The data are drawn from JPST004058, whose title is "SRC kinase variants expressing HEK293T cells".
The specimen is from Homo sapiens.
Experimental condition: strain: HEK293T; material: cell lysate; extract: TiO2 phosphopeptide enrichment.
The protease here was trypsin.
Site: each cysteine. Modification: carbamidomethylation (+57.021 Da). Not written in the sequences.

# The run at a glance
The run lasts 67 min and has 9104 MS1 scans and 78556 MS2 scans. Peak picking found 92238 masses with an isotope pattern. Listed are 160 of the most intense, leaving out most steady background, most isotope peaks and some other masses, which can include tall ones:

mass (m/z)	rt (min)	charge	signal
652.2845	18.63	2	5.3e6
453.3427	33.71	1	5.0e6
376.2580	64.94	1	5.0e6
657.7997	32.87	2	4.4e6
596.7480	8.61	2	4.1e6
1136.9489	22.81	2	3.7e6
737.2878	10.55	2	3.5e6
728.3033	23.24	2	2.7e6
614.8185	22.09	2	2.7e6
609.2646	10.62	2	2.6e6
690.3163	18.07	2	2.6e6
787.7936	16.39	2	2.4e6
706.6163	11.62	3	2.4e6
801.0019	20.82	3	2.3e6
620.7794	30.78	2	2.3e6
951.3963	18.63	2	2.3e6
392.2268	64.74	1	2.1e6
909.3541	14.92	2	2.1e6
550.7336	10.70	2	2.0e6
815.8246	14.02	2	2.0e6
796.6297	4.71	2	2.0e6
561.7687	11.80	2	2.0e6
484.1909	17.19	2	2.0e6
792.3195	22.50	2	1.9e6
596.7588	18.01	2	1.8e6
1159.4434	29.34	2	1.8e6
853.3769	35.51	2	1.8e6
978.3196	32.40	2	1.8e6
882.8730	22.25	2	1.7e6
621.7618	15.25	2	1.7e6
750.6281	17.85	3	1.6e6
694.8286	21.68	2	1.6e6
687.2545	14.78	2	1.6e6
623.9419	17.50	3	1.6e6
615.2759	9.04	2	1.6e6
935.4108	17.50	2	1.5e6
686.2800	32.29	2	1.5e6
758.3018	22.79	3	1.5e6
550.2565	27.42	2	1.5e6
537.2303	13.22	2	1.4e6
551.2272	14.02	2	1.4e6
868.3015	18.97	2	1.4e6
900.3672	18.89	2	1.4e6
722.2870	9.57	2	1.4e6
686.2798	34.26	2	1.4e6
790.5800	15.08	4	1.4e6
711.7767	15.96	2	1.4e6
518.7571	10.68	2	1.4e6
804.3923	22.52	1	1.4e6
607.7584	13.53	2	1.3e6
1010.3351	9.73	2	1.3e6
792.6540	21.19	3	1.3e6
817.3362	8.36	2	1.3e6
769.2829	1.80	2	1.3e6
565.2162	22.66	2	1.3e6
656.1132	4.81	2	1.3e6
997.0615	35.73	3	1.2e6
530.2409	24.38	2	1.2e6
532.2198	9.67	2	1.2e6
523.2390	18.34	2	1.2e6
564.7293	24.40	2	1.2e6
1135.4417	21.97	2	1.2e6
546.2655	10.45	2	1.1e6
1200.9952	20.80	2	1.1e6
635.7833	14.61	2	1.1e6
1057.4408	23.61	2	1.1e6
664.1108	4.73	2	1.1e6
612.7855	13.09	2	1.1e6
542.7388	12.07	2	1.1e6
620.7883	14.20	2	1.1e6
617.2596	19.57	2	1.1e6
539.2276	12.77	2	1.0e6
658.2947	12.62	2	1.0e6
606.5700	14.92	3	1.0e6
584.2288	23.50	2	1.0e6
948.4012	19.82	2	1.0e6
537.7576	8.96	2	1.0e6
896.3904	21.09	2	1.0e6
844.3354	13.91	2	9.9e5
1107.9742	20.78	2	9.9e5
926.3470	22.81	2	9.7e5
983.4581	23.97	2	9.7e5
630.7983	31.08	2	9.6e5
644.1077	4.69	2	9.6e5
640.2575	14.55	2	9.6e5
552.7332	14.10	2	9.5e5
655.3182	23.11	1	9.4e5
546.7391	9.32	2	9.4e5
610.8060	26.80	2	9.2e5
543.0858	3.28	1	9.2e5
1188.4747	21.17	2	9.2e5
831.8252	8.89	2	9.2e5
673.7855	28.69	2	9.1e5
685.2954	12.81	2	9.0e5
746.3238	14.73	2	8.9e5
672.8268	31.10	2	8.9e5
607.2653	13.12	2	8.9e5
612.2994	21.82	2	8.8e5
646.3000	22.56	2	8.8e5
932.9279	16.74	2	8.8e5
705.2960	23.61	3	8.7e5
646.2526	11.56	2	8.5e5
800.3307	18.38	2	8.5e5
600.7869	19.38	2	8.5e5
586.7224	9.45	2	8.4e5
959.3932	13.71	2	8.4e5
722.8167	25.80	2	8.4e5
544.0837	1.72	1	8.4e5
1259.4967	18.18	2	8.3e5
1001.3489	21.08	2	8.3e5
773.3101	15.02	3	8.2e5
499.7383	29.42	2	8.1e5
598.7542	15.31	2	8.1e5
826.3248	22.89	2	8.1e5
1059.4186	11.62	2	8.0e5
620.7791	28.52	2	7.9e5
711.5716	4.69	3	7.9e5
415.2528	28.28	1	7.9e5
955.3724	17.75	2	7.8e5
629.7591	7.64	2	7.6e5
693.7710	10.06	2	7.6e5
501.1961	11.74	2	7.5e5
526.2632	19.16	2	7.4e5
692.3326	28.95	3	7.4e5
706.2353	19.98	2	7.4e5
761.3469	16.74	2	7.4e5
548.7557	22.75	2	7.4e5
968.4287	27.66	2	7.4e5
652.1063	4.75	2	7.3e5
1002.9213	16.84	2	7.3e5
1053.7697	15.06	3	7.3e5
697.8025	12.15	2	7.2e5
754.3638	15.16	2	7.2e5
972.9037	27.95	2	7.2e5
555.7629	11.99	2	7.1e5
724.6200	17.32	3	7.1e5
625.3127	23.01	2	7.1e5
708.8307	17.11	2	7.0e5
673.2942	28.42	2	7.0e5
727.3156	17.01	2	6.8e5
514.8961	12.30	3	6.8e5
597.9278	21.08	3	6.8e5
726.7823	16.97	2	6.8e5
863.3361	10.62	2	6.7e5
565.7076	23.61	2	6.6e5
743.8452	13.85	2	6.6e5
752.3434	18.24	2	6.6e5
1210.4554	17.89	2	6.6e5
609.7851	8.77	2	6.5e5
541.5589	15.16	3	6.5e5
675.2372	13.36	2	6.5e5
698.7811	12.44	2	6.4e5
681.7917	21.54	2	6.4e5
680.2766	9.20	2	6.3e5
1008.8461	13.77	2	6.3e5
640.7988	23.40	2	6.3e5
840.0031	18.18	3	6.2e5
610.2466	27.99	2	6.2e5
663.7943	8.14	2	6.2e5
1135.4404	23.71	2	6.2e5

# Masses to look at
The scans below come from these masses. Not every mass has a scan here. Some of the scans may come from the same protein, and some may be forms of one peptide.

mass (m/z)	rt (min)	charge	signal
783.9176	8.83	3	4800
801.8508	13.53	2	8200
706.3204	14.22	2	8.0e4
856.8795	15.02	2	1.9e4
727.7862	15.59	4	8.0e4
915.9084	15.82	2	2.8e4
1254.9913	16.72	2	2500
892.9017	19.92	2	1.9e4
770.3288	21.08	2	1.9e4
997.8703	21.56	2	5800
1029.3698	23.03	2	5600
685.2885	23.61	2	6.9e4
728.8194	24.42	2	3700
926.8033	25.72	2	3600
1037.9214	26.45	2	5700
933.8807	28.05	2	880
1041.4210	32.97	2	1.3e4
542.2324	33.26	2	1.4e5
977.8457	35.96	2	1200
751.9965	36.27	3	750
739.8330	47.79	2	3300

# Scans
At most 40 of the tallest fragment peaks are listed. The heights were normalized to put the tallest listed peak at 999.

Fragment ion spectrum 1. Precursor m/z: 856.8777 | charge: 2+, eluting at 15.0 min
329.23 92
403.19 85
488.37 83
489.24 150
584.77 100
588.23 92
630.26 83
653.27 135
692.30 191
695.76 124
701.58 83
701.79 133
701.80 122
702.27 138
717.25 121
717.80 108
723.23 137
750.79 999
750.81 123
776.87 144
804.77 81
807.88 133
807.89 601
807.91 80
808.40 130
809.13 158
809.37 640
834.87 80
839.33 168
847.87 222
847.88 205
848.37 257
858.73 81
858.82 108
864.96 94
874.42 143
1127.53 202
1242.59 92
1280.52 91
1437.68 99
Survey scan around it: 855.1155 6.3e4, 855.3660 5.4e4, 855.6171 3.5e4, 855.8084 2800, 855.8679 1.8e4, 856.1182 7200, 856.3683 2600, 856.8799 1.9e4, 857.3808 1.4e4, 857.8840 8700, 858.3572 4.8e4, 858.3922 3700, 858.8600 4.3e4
Best candidate: TEVSETARPSS[+79.9663]PDTR - low, 45%; TEVSETARPS[+79.9663]SPDTR - very low, 10%; TEVSETARPSSPDT[+79.9663]R - very low, 10%
The doubt is over which residue is modified.
From: Zinc finger BED domain-containing protein 4 (ZBED4, O75132), if the peptide is right
Ions assigned (top candidate): 653.27 -> b12-NH3 2+, 692.30 -> y12 2+, 807.89 -> precursor-H3PO4 2+, 839.33 -> y7, 847.88 -> precursor-H2O 2+, 848.37 -> precursor-NH3 2+, 874.42 -> b8, 1127.53 -> b11-H3PO4

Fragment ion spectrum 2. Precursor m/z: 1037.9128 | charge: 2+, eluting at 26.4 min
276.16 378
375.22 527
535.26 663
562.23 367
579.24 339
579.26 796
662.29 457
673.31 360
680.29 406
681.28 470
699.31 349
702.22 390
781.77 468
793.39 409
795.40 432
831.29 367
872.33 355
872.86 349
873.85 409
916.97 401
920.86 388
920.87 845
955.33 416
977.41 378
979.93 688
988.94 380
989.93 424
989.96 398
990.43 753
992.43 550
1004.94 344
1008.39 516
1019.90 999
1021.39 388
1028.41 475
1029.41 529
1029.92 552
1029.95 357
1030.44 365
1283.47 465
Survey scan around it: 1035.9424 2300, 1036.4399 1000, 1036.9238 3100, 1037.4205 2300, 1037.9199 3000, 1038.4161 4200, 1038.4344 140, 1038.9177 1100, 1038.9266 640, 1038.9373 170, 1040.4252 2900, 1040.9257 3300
Best candidate: AYQDTTLNSSS[+79.9663]EYCVEK - very low, 25%; AYQDTTLNS[+79.9663]SSEYCVEK - very low, 25%; AYQDTTLNSSSEY[+79.9663]CVEK - very low, 20%; AYQDTTLNSS[+79.9663]SEYCVEK - very low, 20%
The doubt is over which residue is modified.
From: Putative pre-mRNA-splicing factor ATP-dependent RNA helicase DHX32 (DHX32, Q7L7V1)
Ions assigned (top candidate): 276.16 -> y2, 375.22 -> y3, 535.26 -> y4, 579.24 -> b5, 680.29 -> b6, 681.28 -> y5-NH3, 920.87 -> y15 2+, 977.41 -> b9-NH3, 988.94 -> precursor-H3PO4 2+, 1029.41 -> precursor-NH3 2+

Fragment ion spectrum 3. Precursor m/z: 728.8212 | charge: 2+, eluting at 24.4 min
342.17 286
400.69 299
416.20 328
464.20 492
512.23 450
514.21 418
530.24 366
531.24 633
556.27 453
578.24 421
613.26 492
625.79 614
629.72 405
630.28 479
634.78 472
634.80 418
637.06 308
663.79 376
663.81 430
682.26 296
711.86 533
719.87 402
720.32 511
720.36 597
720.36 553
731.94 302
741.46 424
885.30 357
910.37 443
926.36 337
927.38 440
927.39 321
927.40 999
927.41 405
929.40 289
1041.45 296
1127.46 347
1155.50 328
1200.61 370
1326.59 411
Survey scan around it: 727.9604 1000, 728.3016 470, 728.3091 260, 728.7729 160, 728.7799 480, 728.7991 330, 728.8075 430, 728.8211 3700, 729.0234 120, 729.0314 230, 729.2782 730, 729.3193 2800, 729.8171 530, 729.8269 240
Best candidate: MGLGGNPY[+79.9663]GPAGTGK - high, 90%
From: Cytoplasmic dynein 2 heavy chain 1 (DYNC2H1, Q8NCM8)
Ions assigned: 416.20 -> b5, 464.20 -> y9 2+, 512.23 -> b6-H2O, 530.24 -> b6, 578.24 -> y12 2+, 625.79 -> y13-H2O 2+, 634.78 -> y13 2+, 910.37 -> y9-NH3, 927.40 -> y9, 1041.45 -> y10, 1155.50 -> y12

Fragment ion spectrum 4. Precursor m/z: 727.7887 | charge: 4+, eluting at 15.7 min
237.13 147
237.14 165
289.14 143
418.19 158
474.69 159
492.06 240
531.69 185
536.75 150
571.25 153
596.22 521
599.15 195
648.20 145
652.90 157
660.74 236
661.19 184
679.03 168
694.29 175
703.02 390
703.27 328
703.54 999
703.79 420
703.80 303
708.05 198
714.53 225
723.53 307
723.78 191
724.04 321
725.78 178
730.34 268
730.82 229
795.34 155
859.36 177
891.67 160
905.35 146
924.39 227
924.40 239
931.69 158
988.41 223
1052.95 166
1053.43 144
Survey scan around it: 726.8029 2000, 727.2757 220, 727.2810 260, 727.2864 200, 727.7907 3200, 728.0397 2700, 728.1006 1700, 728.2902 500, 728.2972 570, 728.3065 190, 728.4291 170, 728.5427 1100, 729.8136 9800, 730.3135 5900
Best candidate: VHDRS[+79.9663]EEEEEEEEEEEEEQPRR - high, 90%
From: DDB1- and CUL4-associated factor 8 (DCAF8, Q5TAQ9)
Ions assigned: 237.14 -> b2, 289.14 -> b5-H3PO4 2+, 418.19 -> b7-H3PO4 2+, 531.69 -> b8 2+, 536.75 -> y8 2+, 596.22 -> b9 2+, 660.74 -> b10 2+, 703.02 -> y21 4+, 703.27 -> y21 4+ isotope, 723.53 -> precursor-NH3 4+, 723.78 -> precursor-NH3 4+ isotope, 724.04 -> precursor-NH3 4+ 2nd isotope, 859.36 -> y13 2+, 988.41 -> y15 2+

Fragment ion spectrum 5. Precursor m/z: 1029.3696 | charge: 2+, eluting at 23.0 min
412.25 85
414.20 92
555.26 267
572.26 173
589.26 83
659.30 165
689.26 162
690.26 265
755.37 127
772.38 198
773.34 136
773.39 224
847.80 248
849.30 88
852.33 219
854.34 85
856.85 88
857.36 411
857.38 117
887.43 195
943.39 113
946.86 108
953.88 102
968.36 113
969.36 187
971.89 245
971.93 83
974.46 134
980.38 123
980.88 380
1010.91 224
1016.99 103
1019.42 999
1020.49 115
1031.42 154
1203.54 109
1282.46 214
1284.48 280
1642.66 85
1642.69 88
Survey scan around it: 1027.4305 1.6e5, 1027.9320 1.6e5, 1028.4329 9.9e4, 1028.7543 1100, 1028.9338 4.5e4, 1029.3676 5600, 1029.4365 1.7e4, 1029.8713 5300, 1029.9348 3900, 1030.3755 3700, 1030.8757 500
Best candidate: unidentified

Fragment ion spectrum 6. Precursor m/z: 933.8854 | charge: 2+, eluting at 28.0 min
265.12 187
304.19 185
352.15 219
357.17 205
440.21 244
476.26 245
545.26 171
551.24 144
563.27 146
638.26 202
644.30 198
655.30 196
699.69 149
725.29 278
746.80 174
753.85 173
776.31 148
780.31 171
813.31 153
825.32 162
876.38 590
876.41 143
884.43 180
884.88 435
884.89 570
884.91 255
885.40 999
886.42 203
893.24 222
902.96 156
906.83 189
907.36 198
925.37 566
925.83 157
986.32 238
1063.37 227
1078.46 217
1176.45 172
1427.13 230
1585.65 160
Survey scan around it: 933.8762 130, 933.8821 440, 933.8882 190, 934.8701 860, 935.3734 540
Best candidate: STSVTSQIS[+79.9663]NGSHMSYT - moderate, 70%; STSVTSQISNGS[+79.9663]HMSYT - very low, 10%; STSVTSQISNGSHMS[+79.9663]YT - very low, 5%
The doubt is over which residue is modified.
From: Serine/threonine-protein kinase TAO1 (TAOK1, Q7L7X3)
Ions assigned (top candidate): 265.12 -> y2-H2O, 352.15 -> y3-H2O, 357.17 -> b4-H2O, 545.26 -> b6-H2O, 563.27 -> b6, 638.26 -> y5, 725.29 -> y6, 746.80 -> y13 2+, 884.89 -> precursor-H3PO4 2+, 885.40 -> precursor-H3PO4 2+ isotope, 925.37 -> precursor-NH3 2+, 1063.37 -> y9, 1078.46 -> y10-H3PO4, 1176.45 -> y10

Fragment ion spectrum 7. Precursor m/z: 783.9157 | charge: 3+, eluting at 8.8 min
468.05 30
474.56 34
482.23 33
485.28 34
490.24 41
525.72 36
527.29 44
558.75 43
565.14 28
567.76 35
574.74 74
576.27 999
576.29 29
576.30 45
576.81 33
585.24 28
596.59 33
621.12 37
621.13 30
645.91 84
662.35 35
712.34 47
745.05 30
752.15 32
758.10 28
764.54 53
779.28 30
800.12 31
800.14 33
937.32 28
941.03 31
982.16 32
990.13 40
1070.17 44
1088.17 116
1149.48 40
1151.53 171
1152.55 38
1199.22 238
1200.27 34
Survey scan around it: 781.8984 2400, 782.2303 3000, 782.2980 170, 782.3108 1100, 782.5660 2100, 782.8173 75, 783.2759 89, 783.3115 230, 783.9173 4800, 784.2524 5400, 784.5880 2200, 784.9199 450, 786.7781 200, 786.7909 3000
Best candidate: not identified

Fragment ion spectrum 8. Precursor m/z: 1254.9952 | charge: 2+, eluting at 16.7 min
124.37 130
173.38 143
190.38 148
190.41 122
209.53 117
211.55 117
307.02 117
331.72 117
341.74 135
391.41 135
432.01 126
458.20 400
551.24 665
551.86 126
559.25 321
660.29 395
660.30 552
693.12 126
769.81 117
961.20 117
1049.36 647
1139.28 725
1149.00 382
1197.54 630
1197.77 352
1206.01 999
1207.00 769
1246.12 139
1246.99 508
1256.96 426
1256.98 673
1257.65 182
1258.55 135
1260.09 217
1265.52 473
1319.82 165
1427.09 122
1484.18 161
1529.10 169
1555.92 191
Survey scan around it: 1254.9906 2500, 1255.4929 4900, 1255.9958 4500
Best candidate: NQSGATTSSGDTESEEGEGETT[+79.9663]VR - very low, 30%; NQSGATTSSGDTESEEGEGET[+79.9663]TVR - very low, 20%
The doubt is over which residue is modified.
From: Solute carrier family 45 member 4 (SLC45A4, Q5BKX6), if the peptide is right
Ions assigned (top candidate): 458.20 -> b5, 559.25 -> b6, 660.29 -> b7, 1149.00 -> y23-H3PO4 2+, 1206.01 -> precursor-H3PO4 2+

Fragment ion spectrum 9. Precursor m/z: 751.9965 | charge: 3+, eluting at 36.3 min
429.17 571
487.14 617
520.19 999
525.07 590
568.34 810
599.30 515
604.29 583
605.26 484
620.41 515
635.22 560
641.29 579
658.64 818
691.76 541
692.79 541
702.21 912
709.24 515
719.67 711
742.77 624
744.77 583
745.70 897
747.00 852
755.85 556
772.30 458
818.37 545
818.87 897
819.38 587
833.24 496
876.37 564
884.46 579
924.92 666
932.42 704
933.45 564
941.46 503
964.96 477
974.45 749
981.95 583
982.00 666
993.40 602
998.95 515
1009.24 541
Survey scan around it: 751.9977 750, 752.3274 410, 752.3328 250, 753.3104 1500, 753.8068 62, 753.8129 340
Best candidate: CMVEVPQELETSTGHS[+79.9663]LEK - low, 40%; CMVEVPQELETS[+79.9663]TGHSLEK - very low, 30%; CMVEVPQELETST[+79.9663]GHSLEK - very low, 15%; CMVEVPQELET[+79.9663]STGHSLEK - very low, 5%
The doubt is over which residue is modified.
From: Leucine-rich repeat flightless-interacting protein 1 (LRRFIP1, Q32MZ4)
Ions assigned (top candidate): 520.19 -> b4, 641.29 -> y11 2+, 818.37 -> y14 2+, 818.87 -> y14 2+ isotope, 932.42 -> y16 2+, 941.46 -> y9-H3PO4, 981.95 -> y17 2+

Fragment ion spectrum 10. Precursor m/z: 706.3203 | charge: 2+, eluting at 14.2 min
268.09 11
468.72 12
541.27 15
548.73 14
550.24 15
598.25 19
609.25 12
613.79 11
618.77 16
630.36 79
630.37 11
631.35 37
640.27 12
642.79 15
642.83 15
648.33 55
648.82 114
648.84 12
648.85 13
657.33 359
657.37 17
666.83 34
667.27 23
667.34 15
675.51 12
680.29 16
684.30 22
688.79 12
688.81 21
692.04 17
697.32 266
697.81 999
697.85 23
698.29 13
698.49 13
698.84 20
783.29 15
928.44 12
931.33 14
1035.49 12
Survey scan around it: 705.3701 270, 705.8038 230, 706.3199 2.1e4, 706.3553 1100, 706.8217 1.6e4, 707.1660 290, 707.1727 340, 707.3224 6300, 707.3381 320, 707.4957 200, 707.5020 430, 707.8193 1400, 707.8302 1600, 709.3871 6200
Best candidate: QGSGRES[+79.9663]PSLASR - low, 55%
From: Ataxin-2-like protein (ATXN2L, Q8WWM7), if the peptide is right
Ions assigned: 598.25 -> b6-NH3, 613.79 -> y11 2+, 630.36 -> y6, 657.33 -> precursor-H3PO4 2+, 684.30 -> b7-H3PO4, 697.32 -> precursor-H2O 2+, 697.81 -> precursor-NH3 2+

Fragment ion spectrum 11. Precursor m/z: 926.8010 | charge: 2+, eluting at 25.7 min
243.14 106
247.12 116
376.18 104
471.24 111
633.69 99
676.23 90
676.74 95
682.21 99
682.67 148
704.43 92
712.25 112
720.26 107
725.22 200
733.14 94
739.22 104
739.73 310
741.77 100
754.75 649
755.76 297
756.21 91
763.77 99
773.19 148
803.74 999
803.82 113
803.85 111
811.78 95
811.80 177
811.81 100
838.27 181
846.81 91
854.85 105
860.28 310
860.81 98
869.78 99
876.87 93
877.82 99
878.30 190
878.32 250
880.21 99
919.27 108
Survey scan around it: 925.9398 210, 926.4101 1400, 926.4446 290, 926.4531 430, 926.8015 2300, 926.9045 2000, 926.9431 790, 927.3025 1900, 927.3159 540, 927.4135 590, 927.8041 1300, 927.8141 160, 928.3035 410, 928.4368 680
Best candidate: NS[+79.9663]ATCHSEDS[+79.9663]DLEID - very low, 30%; NSAT[+79.9663]CHSEDS[+79.9663]DLEID - very low, 20%; NSATCHS[+79.9663]EDS[+79.9663]DLEID - very low, 20%; NS[+79.9663]ATCHS[+79.9663]EDSDLEID - very low, 10%
The doubt is over which residue is modified.
From: Phosducin-like protein (PDCL, Q13371), if the peptide is right
Ions assigned (top candidate): 247.12 -> y2, 376.18 -> y3, 471.24 -> y4-H2O, 633.69 -> b11-H3PO4 2+, 682.67 -> b11 2+, 739.22 -> b12 2+, 741.77 -> y12-H2O 2+, 754.75 -> b13-H3PO4 2+, 803.74 -> b13 2+, 860.28 -> b14 2+, 869.78 -> y14 2+, 877.82 -> precursor-H3PO4 2+

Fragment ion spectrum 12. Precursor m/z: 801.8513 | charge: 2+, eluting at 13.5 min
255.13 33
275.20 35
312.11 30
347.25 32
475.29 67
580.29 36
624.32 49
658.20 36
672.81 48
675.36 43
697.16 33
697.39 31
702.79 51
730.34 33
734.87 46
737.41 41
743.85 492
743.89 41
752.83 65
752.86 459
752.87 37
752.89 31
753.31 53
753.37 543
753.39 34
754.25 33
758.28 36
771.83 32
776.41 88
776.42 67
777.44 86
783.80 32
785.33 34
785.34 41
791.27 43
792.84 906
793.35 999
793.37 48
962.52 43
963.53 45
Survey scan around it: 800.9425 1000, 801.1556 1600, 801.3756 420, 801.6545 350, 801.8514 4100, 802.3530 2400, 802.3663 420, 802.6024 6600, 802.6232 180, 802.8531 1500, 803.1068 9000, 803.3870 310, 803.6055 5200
Best candidate: EEASGS[+79.9663]SVTAEEAKK - low, 40%; EEAS[+79.9663]GSSVTAEEAKK - very low, 35%; EEASGSS[+79.9663]VTAEEAKK - very low, 10%
The doubt is over which residue is modified.
From: X-ray repair cross-complementing protein 5 (XRCC5, P13010)
Ions assigned (top candidate): 275.20 -> y2, 312.11 -> b3-H2O, 475.29 -> y4, 672.81 -> y13 2+, 675.36 -> y6, 752.86 -> precursor-H3PO4 2+, 776.41 -> y7, 792.84 -> precursor-H2O 2+, 793.35 -> precursor-NH3 2+, 962.52 -> y9, 963.53 -> y9 isotope

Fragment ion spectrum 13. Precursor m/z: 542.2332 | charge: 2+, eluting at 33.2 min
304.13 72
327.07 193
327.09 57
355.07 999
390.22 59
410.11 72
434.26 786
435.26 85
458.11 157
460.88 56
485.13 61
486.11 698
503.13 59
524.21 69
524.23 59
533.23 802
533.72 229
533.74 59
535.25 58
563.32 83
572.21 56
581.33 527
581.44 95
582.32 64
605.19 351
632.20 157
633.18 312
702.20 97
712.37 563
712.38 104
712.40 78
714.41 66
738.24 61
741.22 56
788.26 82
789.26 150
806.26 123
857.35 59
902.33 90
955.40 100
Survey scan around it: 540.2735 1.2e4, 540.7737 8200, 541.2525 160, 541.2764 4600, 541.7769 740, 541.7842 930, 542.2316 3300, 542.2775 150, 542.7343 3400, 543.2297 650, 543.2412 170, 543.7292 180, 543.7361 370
Best candidate: QY[+79.9663]MFSSLK - very high, 99%
From: X-ray repair cross-complementing protein 5 (XRCC5, P13010)
Ions assigned: 355.07 -> b2-NH3, 434.26 -> y4, 485.13 -> b3-H2O, 486.11 -> b3-NH3, 533.23 -> precursor-H2O 2+, 533.72 -> precursor-NH3 2+, 563.32 -> y5-H2O, 581.33 -> y5, 632.20 -> b4-H2O, 633.18 -> b4-NH3, 712.37 -> y6, 806.26 -> b6-H2O, 955.40 -> y7

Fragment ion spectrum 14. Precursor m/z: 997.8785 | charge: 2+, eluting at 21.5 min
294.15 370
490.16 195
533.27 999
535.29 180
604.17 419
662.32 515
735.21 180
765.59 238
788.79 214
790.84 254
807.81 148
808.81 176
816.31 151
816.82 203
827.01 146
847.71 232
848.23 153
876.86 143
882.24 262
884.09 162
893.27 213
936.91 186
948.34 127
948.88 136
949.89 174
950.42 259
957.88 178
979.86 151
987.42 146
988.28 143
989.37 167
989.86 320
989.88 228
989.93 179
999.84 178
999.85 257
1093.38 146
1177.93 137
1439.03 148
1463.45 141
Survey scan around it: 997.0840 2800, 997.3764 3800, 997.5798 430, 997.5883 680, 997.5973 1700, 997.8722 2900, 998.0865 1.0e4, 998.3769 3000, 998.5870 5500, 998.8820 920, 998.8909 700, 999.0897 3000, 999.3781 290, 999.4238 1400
Best candidate: none found

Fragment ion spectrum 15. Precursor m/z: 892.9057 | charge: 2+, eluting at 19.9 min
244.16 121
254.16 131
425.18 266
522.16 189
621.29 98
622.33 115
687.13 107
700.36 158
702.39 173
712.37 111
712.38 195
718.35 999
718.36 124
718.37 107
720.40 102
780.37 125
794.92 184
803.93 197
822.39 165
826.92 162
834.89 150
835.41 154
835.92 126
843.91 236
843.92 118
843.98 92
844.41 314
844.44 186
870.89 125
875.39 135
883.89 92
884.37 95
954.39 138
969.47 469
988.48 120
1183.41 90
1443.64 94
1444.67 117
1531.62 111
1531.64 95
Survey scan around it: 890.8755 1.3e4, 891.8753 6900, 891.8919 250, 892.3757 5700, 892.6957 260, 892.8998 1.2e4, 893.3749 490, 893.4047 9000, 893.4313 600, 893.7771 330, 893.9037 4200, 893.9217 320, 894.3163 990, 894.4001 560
Best candidate: RPGNSTVTSS[+79.9663]PPVT[+79.9663]PK - moderate, 75%; RPGNSTVTS[+79.9663]SPPVT[+79.9663]PK - very low, 10%; RPGNSTVT[+79.9663]SSPPVT[+79.9663]PK - very low, 5%
The doubt is over which residue is modified.
From: Treslin (TICRR, Q7Z2Z1)
Ions assigned (top candidate): 244.16 -> y2, 254.16 -> b2, 425.18 -> y3, 621.29 -> y5, 712.37 -> b7, 718.35 -> y6, 843.92 -> precursor-H3PO4 2+, 883.89 -> precursor-H2O 2+, 884.37 -> precursor-NH3 2+, 969.47 -> b10-H3PO4, 1443.64 -> b14-H3PO4, 1531.64 -> y14

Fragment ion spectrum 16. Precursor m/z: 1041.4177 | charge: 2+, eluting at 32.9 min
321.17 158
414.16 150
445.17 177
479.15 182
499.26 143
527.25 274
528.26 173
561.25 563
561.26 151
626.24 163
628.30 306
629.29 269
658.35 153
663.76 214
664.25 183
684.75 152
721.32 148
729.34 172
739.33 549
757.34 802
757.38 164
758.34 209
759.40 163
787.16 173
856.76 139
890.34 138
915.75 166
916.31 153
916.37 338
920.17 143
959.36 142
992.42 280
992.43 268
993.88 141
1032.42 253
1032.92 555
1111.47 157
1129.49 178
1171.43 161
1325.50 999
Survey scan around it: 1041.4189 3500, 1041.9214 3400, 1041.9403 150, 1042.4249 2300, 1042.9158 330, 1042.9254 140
Best candidate: YSYLTEPGMSPQS[+79.9663]PCER - high, 85%; YSYLTEPGMS[+79.9663]PQSPCER - very low, 10%
The doubt is over which residue is modified.
From: Isoform 2 of Ankyrin-3 (ANK3, Q12955-4) (or a close relative)
Ions assigned (top candidate): 414.16 -> b3, 499.26 -> a4, 527.25 -> b4, 561.25 -> y4, 628.30 -> b5, 739.33 -> b6-H2O, 757.34 -> b6, 758.34 -> y6-H3PO4, 916.37 -> y15 2+, 992.43 -> precursor-H3PO4 2+, 1032.42 -> precursor-H2O 2+, 1032.92 -> precursor-NH3 2+, 1111.47 -> b10-H2O, 1129.49 -> b10, 1171.43 -> y9, 1325.50 -> y11

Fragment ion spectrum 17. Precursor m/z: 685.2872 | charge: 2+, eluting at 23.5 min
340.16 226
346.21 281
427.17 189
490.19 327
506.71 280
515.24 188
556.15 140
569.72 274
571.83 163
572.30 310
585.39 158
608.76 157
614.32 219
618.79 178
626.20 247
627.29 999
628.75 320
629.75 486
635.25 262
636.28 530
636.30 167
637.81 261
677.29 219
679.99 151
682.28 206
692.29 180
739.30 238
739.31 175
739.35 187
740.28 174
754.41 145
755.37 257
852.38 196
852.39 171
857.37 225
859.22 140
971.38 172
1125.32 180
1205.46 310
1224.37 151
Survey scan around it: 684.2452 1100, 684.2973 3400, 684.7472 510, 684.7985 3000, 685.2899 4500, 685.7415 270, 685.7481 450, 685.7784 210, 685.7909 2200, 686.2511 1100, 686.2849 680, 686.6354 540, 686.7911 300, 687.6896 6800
Best candidate: EIDCLS[+79.9663]PEAQK - very high, 99%
From: Leucine-rich repeat flightless-interacting protein 1 (LRRFIP1, Q32MZ4)
Ions assigned: 346.21 -> y3, 506.71 -> y8 2+, 515.24 -> y9-H3PO4 2+, 556.15 -> int. DCLS[+79.9663], 572.30 -> y5, 636.30 -> precursor-H3PO4 2+, 739.30 -> y6, 754.41 -> y7-H3PO4, 852.39 -> y7, 1205.46 -> b10-H2O

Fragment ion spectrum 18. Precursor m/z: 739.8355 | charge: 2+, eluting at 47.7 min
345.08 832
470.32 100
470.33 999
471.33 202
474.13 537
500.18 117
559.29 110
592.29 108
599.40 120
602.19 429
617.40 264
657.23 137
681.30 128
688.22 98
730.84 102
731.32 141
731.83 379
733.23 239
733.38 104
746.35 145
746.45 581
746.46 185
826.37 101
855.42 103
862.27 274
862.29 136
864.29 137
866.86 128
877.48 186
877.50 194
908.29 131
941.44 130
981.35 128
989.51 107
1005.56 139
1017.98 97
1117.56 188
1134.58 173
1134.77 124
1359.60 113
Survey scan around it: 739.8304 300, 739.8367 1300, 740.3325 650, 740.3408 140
Best candidate: TY[+79.9663]EQMEFPLLK - very high, 99%
From: Activity-dependent neuroprotector homeobox protein (ADNP, Q9H2P0)
Ions assigned: 345.08 -> b2, 470.33 -> y4, 474.13 -> b3, 559.29 -> y9-NH3 2+, 602.19 -> b4, 617.40 -> y5, 730.84 -> precursor-H2O 2+, 731.32 -> precursor-NH3 2+, 733.23 -> b5, 746.45 -> y6, 862.27 -> b6, 877.48 -> y7, 1005.56 -> y8, 1117.56 -> y9-NH3, 1134.58 -> y9, 1359.60 -> y10-H2O

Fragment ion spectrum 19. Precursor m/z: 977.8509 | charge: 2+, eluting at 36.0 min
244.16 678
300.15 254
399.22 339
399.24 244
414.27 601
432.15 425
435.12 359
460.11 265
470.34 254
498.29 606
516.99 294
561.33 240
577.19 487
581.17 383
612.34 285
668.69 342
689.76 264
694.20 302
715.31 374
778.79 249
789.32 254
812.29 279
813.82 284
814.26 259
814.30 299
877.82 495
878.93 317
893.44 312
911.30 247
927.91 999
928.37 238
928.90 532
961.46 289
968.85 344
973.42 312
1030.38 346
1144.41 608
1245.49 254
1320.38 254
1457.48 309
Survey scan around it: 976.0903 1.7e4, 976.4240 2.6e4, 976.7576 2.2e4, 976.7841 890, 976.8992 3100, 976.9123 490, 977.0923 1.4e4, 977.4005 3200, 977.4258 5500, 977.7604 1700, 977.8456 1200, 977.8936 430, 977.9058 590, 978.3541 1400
Best candidate: IIEEDDAY[+79.9663]DFSTDY[+79.9663]V - low, 55%
From: Guanine nucleotide-binding protein-like 3 (GNL3, Q9BVP2), if the peptide is right
Ions assigned: 577.19 -> y4, 715.31 -> b6, 968.85 -> precursor-H2O 2+, 1144.41 -> b9

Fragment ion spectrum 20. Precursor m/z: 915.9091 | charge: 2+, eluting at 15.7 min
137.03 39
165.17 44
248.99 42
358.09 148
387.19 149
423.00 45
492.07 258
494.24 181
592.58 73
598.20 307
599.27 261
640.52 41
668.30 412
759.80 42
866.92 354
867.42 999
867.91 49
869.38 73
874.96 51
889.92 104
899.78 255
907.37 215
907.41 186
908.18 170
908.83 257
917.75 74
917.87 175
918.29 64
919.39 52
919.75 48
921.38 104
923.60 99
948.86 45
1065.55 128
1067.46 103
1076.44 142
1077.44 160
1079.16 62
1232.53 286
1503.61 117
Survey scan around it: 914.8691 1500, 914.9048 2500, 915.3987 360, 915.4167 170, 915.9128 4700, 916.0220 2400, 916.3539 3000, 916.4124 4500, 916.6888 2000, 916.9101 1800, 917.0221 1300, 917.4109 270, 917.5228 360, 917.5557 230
Best candidate: TERPDS[+79.9663]PAAAPGSGGAPGR - low, 60%
From: Sal-like protein 3 (SALL3, Q9BXA9), if the peptide is right
Ions assigned: 387.19 -> b3, 599.27 -> b5, 668.30 -> b6-H3PO4, 866.92 -> precursor-H3PO4 2+, 907.41 -> precursor-NH3 2+, 1065.55 -> y13, 1076.44 -> b10, 1077.44 -> b10 isotope, 1232.53 -> y14

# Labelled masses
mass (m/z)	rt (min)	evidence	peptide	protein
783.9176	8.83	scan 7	unassigned	-
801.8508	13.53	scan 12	EEASGS[+79.9663]SVTAEEAKK (site uncertain)	XRCC5
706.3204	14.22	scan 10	QGSGRES[+79.9663]PSLASR (uncertain)	ATXN2L, if the peptide is right
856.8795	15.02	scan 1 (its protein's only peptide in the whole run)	TEVSETARPSS[+79.9663]PDTR (only a guess)	ZBED4, if the peptide is right (rests on one peptide)
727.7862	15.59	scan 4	VHDRS[+79.9663]EEEEEEEEEEEEEQPRR	DCAF8
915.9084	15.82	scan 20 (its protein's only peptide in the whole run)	TERPDS[+79.9663]PAAAPGSGGAPGR (uncertain)	SALL3, if the peptide is right (rests on one peptide)
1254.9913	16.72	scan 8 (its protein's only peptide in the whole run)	NQSGATTSSGDTESEEGEGETT[+79.9663]VR (only a guess)	SLC45A4, if the peptide is right (rests on one peptide)
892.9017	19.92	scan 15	RPGNSTVTSS[+79.9663]PPVT[+79.9663]PK (site uncertain)	TICRR
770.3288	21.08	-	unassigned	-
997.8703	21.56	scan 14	unassigned	-
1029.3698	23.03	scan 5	unassigned	-
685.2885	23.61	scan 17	EIDCLS[+79.9663]PEAQK	LRRFIP1
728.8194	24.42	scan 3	MGLGGNPY[+79.9663]GPAGTGK	DYNC2H1
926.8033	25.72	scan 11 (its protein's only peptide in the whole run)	NS[+79.9663]ATCHSEDS[+79.9663]DLEID (only a guess)	PDCL, if the peptide is right (rests on one peptide)
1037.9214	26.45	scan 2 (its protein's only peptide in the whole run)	AYQDTTLNSSS[+79.9663]EYCVEK (site uncertain)	DHX32 (rests on one peptide)
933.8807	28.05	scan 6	STSVTSQIS[+79.9663]NGSHMSYT (site uncertain)	TAOK1
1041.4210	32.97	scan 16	YSYLTEPGMSPQS[+79.9663]PCER (site uncertain)	ANK3 (or a close relative)
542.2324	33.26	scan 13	QY[+79.9663]MFSSLK	XRCC5
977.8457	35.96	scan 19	IIEEDDAY[+79.9663]DFSTDY[+79.9663]V (uncertain)	GNL3, if the peptide is right
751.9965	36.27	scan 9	CMVEVPQELETSTGHS[+79.9663]LEK (site uncertain)	LRRFIP1
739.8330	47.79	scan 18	TY[+79.9663]EQMEFPLLK	ADNP

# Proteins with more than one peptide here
- Scans 9 and 17: 2 peptides of Leucine-rich repeat flightless-interacting protein 1 (LRRFIP1, Q32MZ4). These scans cover residues 11-21 and 456-474 of its 808 residues.
- Scans 12 and 13: 2 peptides of X-ray repair cross-complementing protein 5 (XRCC5, P13010). These scans cover residues 432-439 and 689-703 of its 732 residues.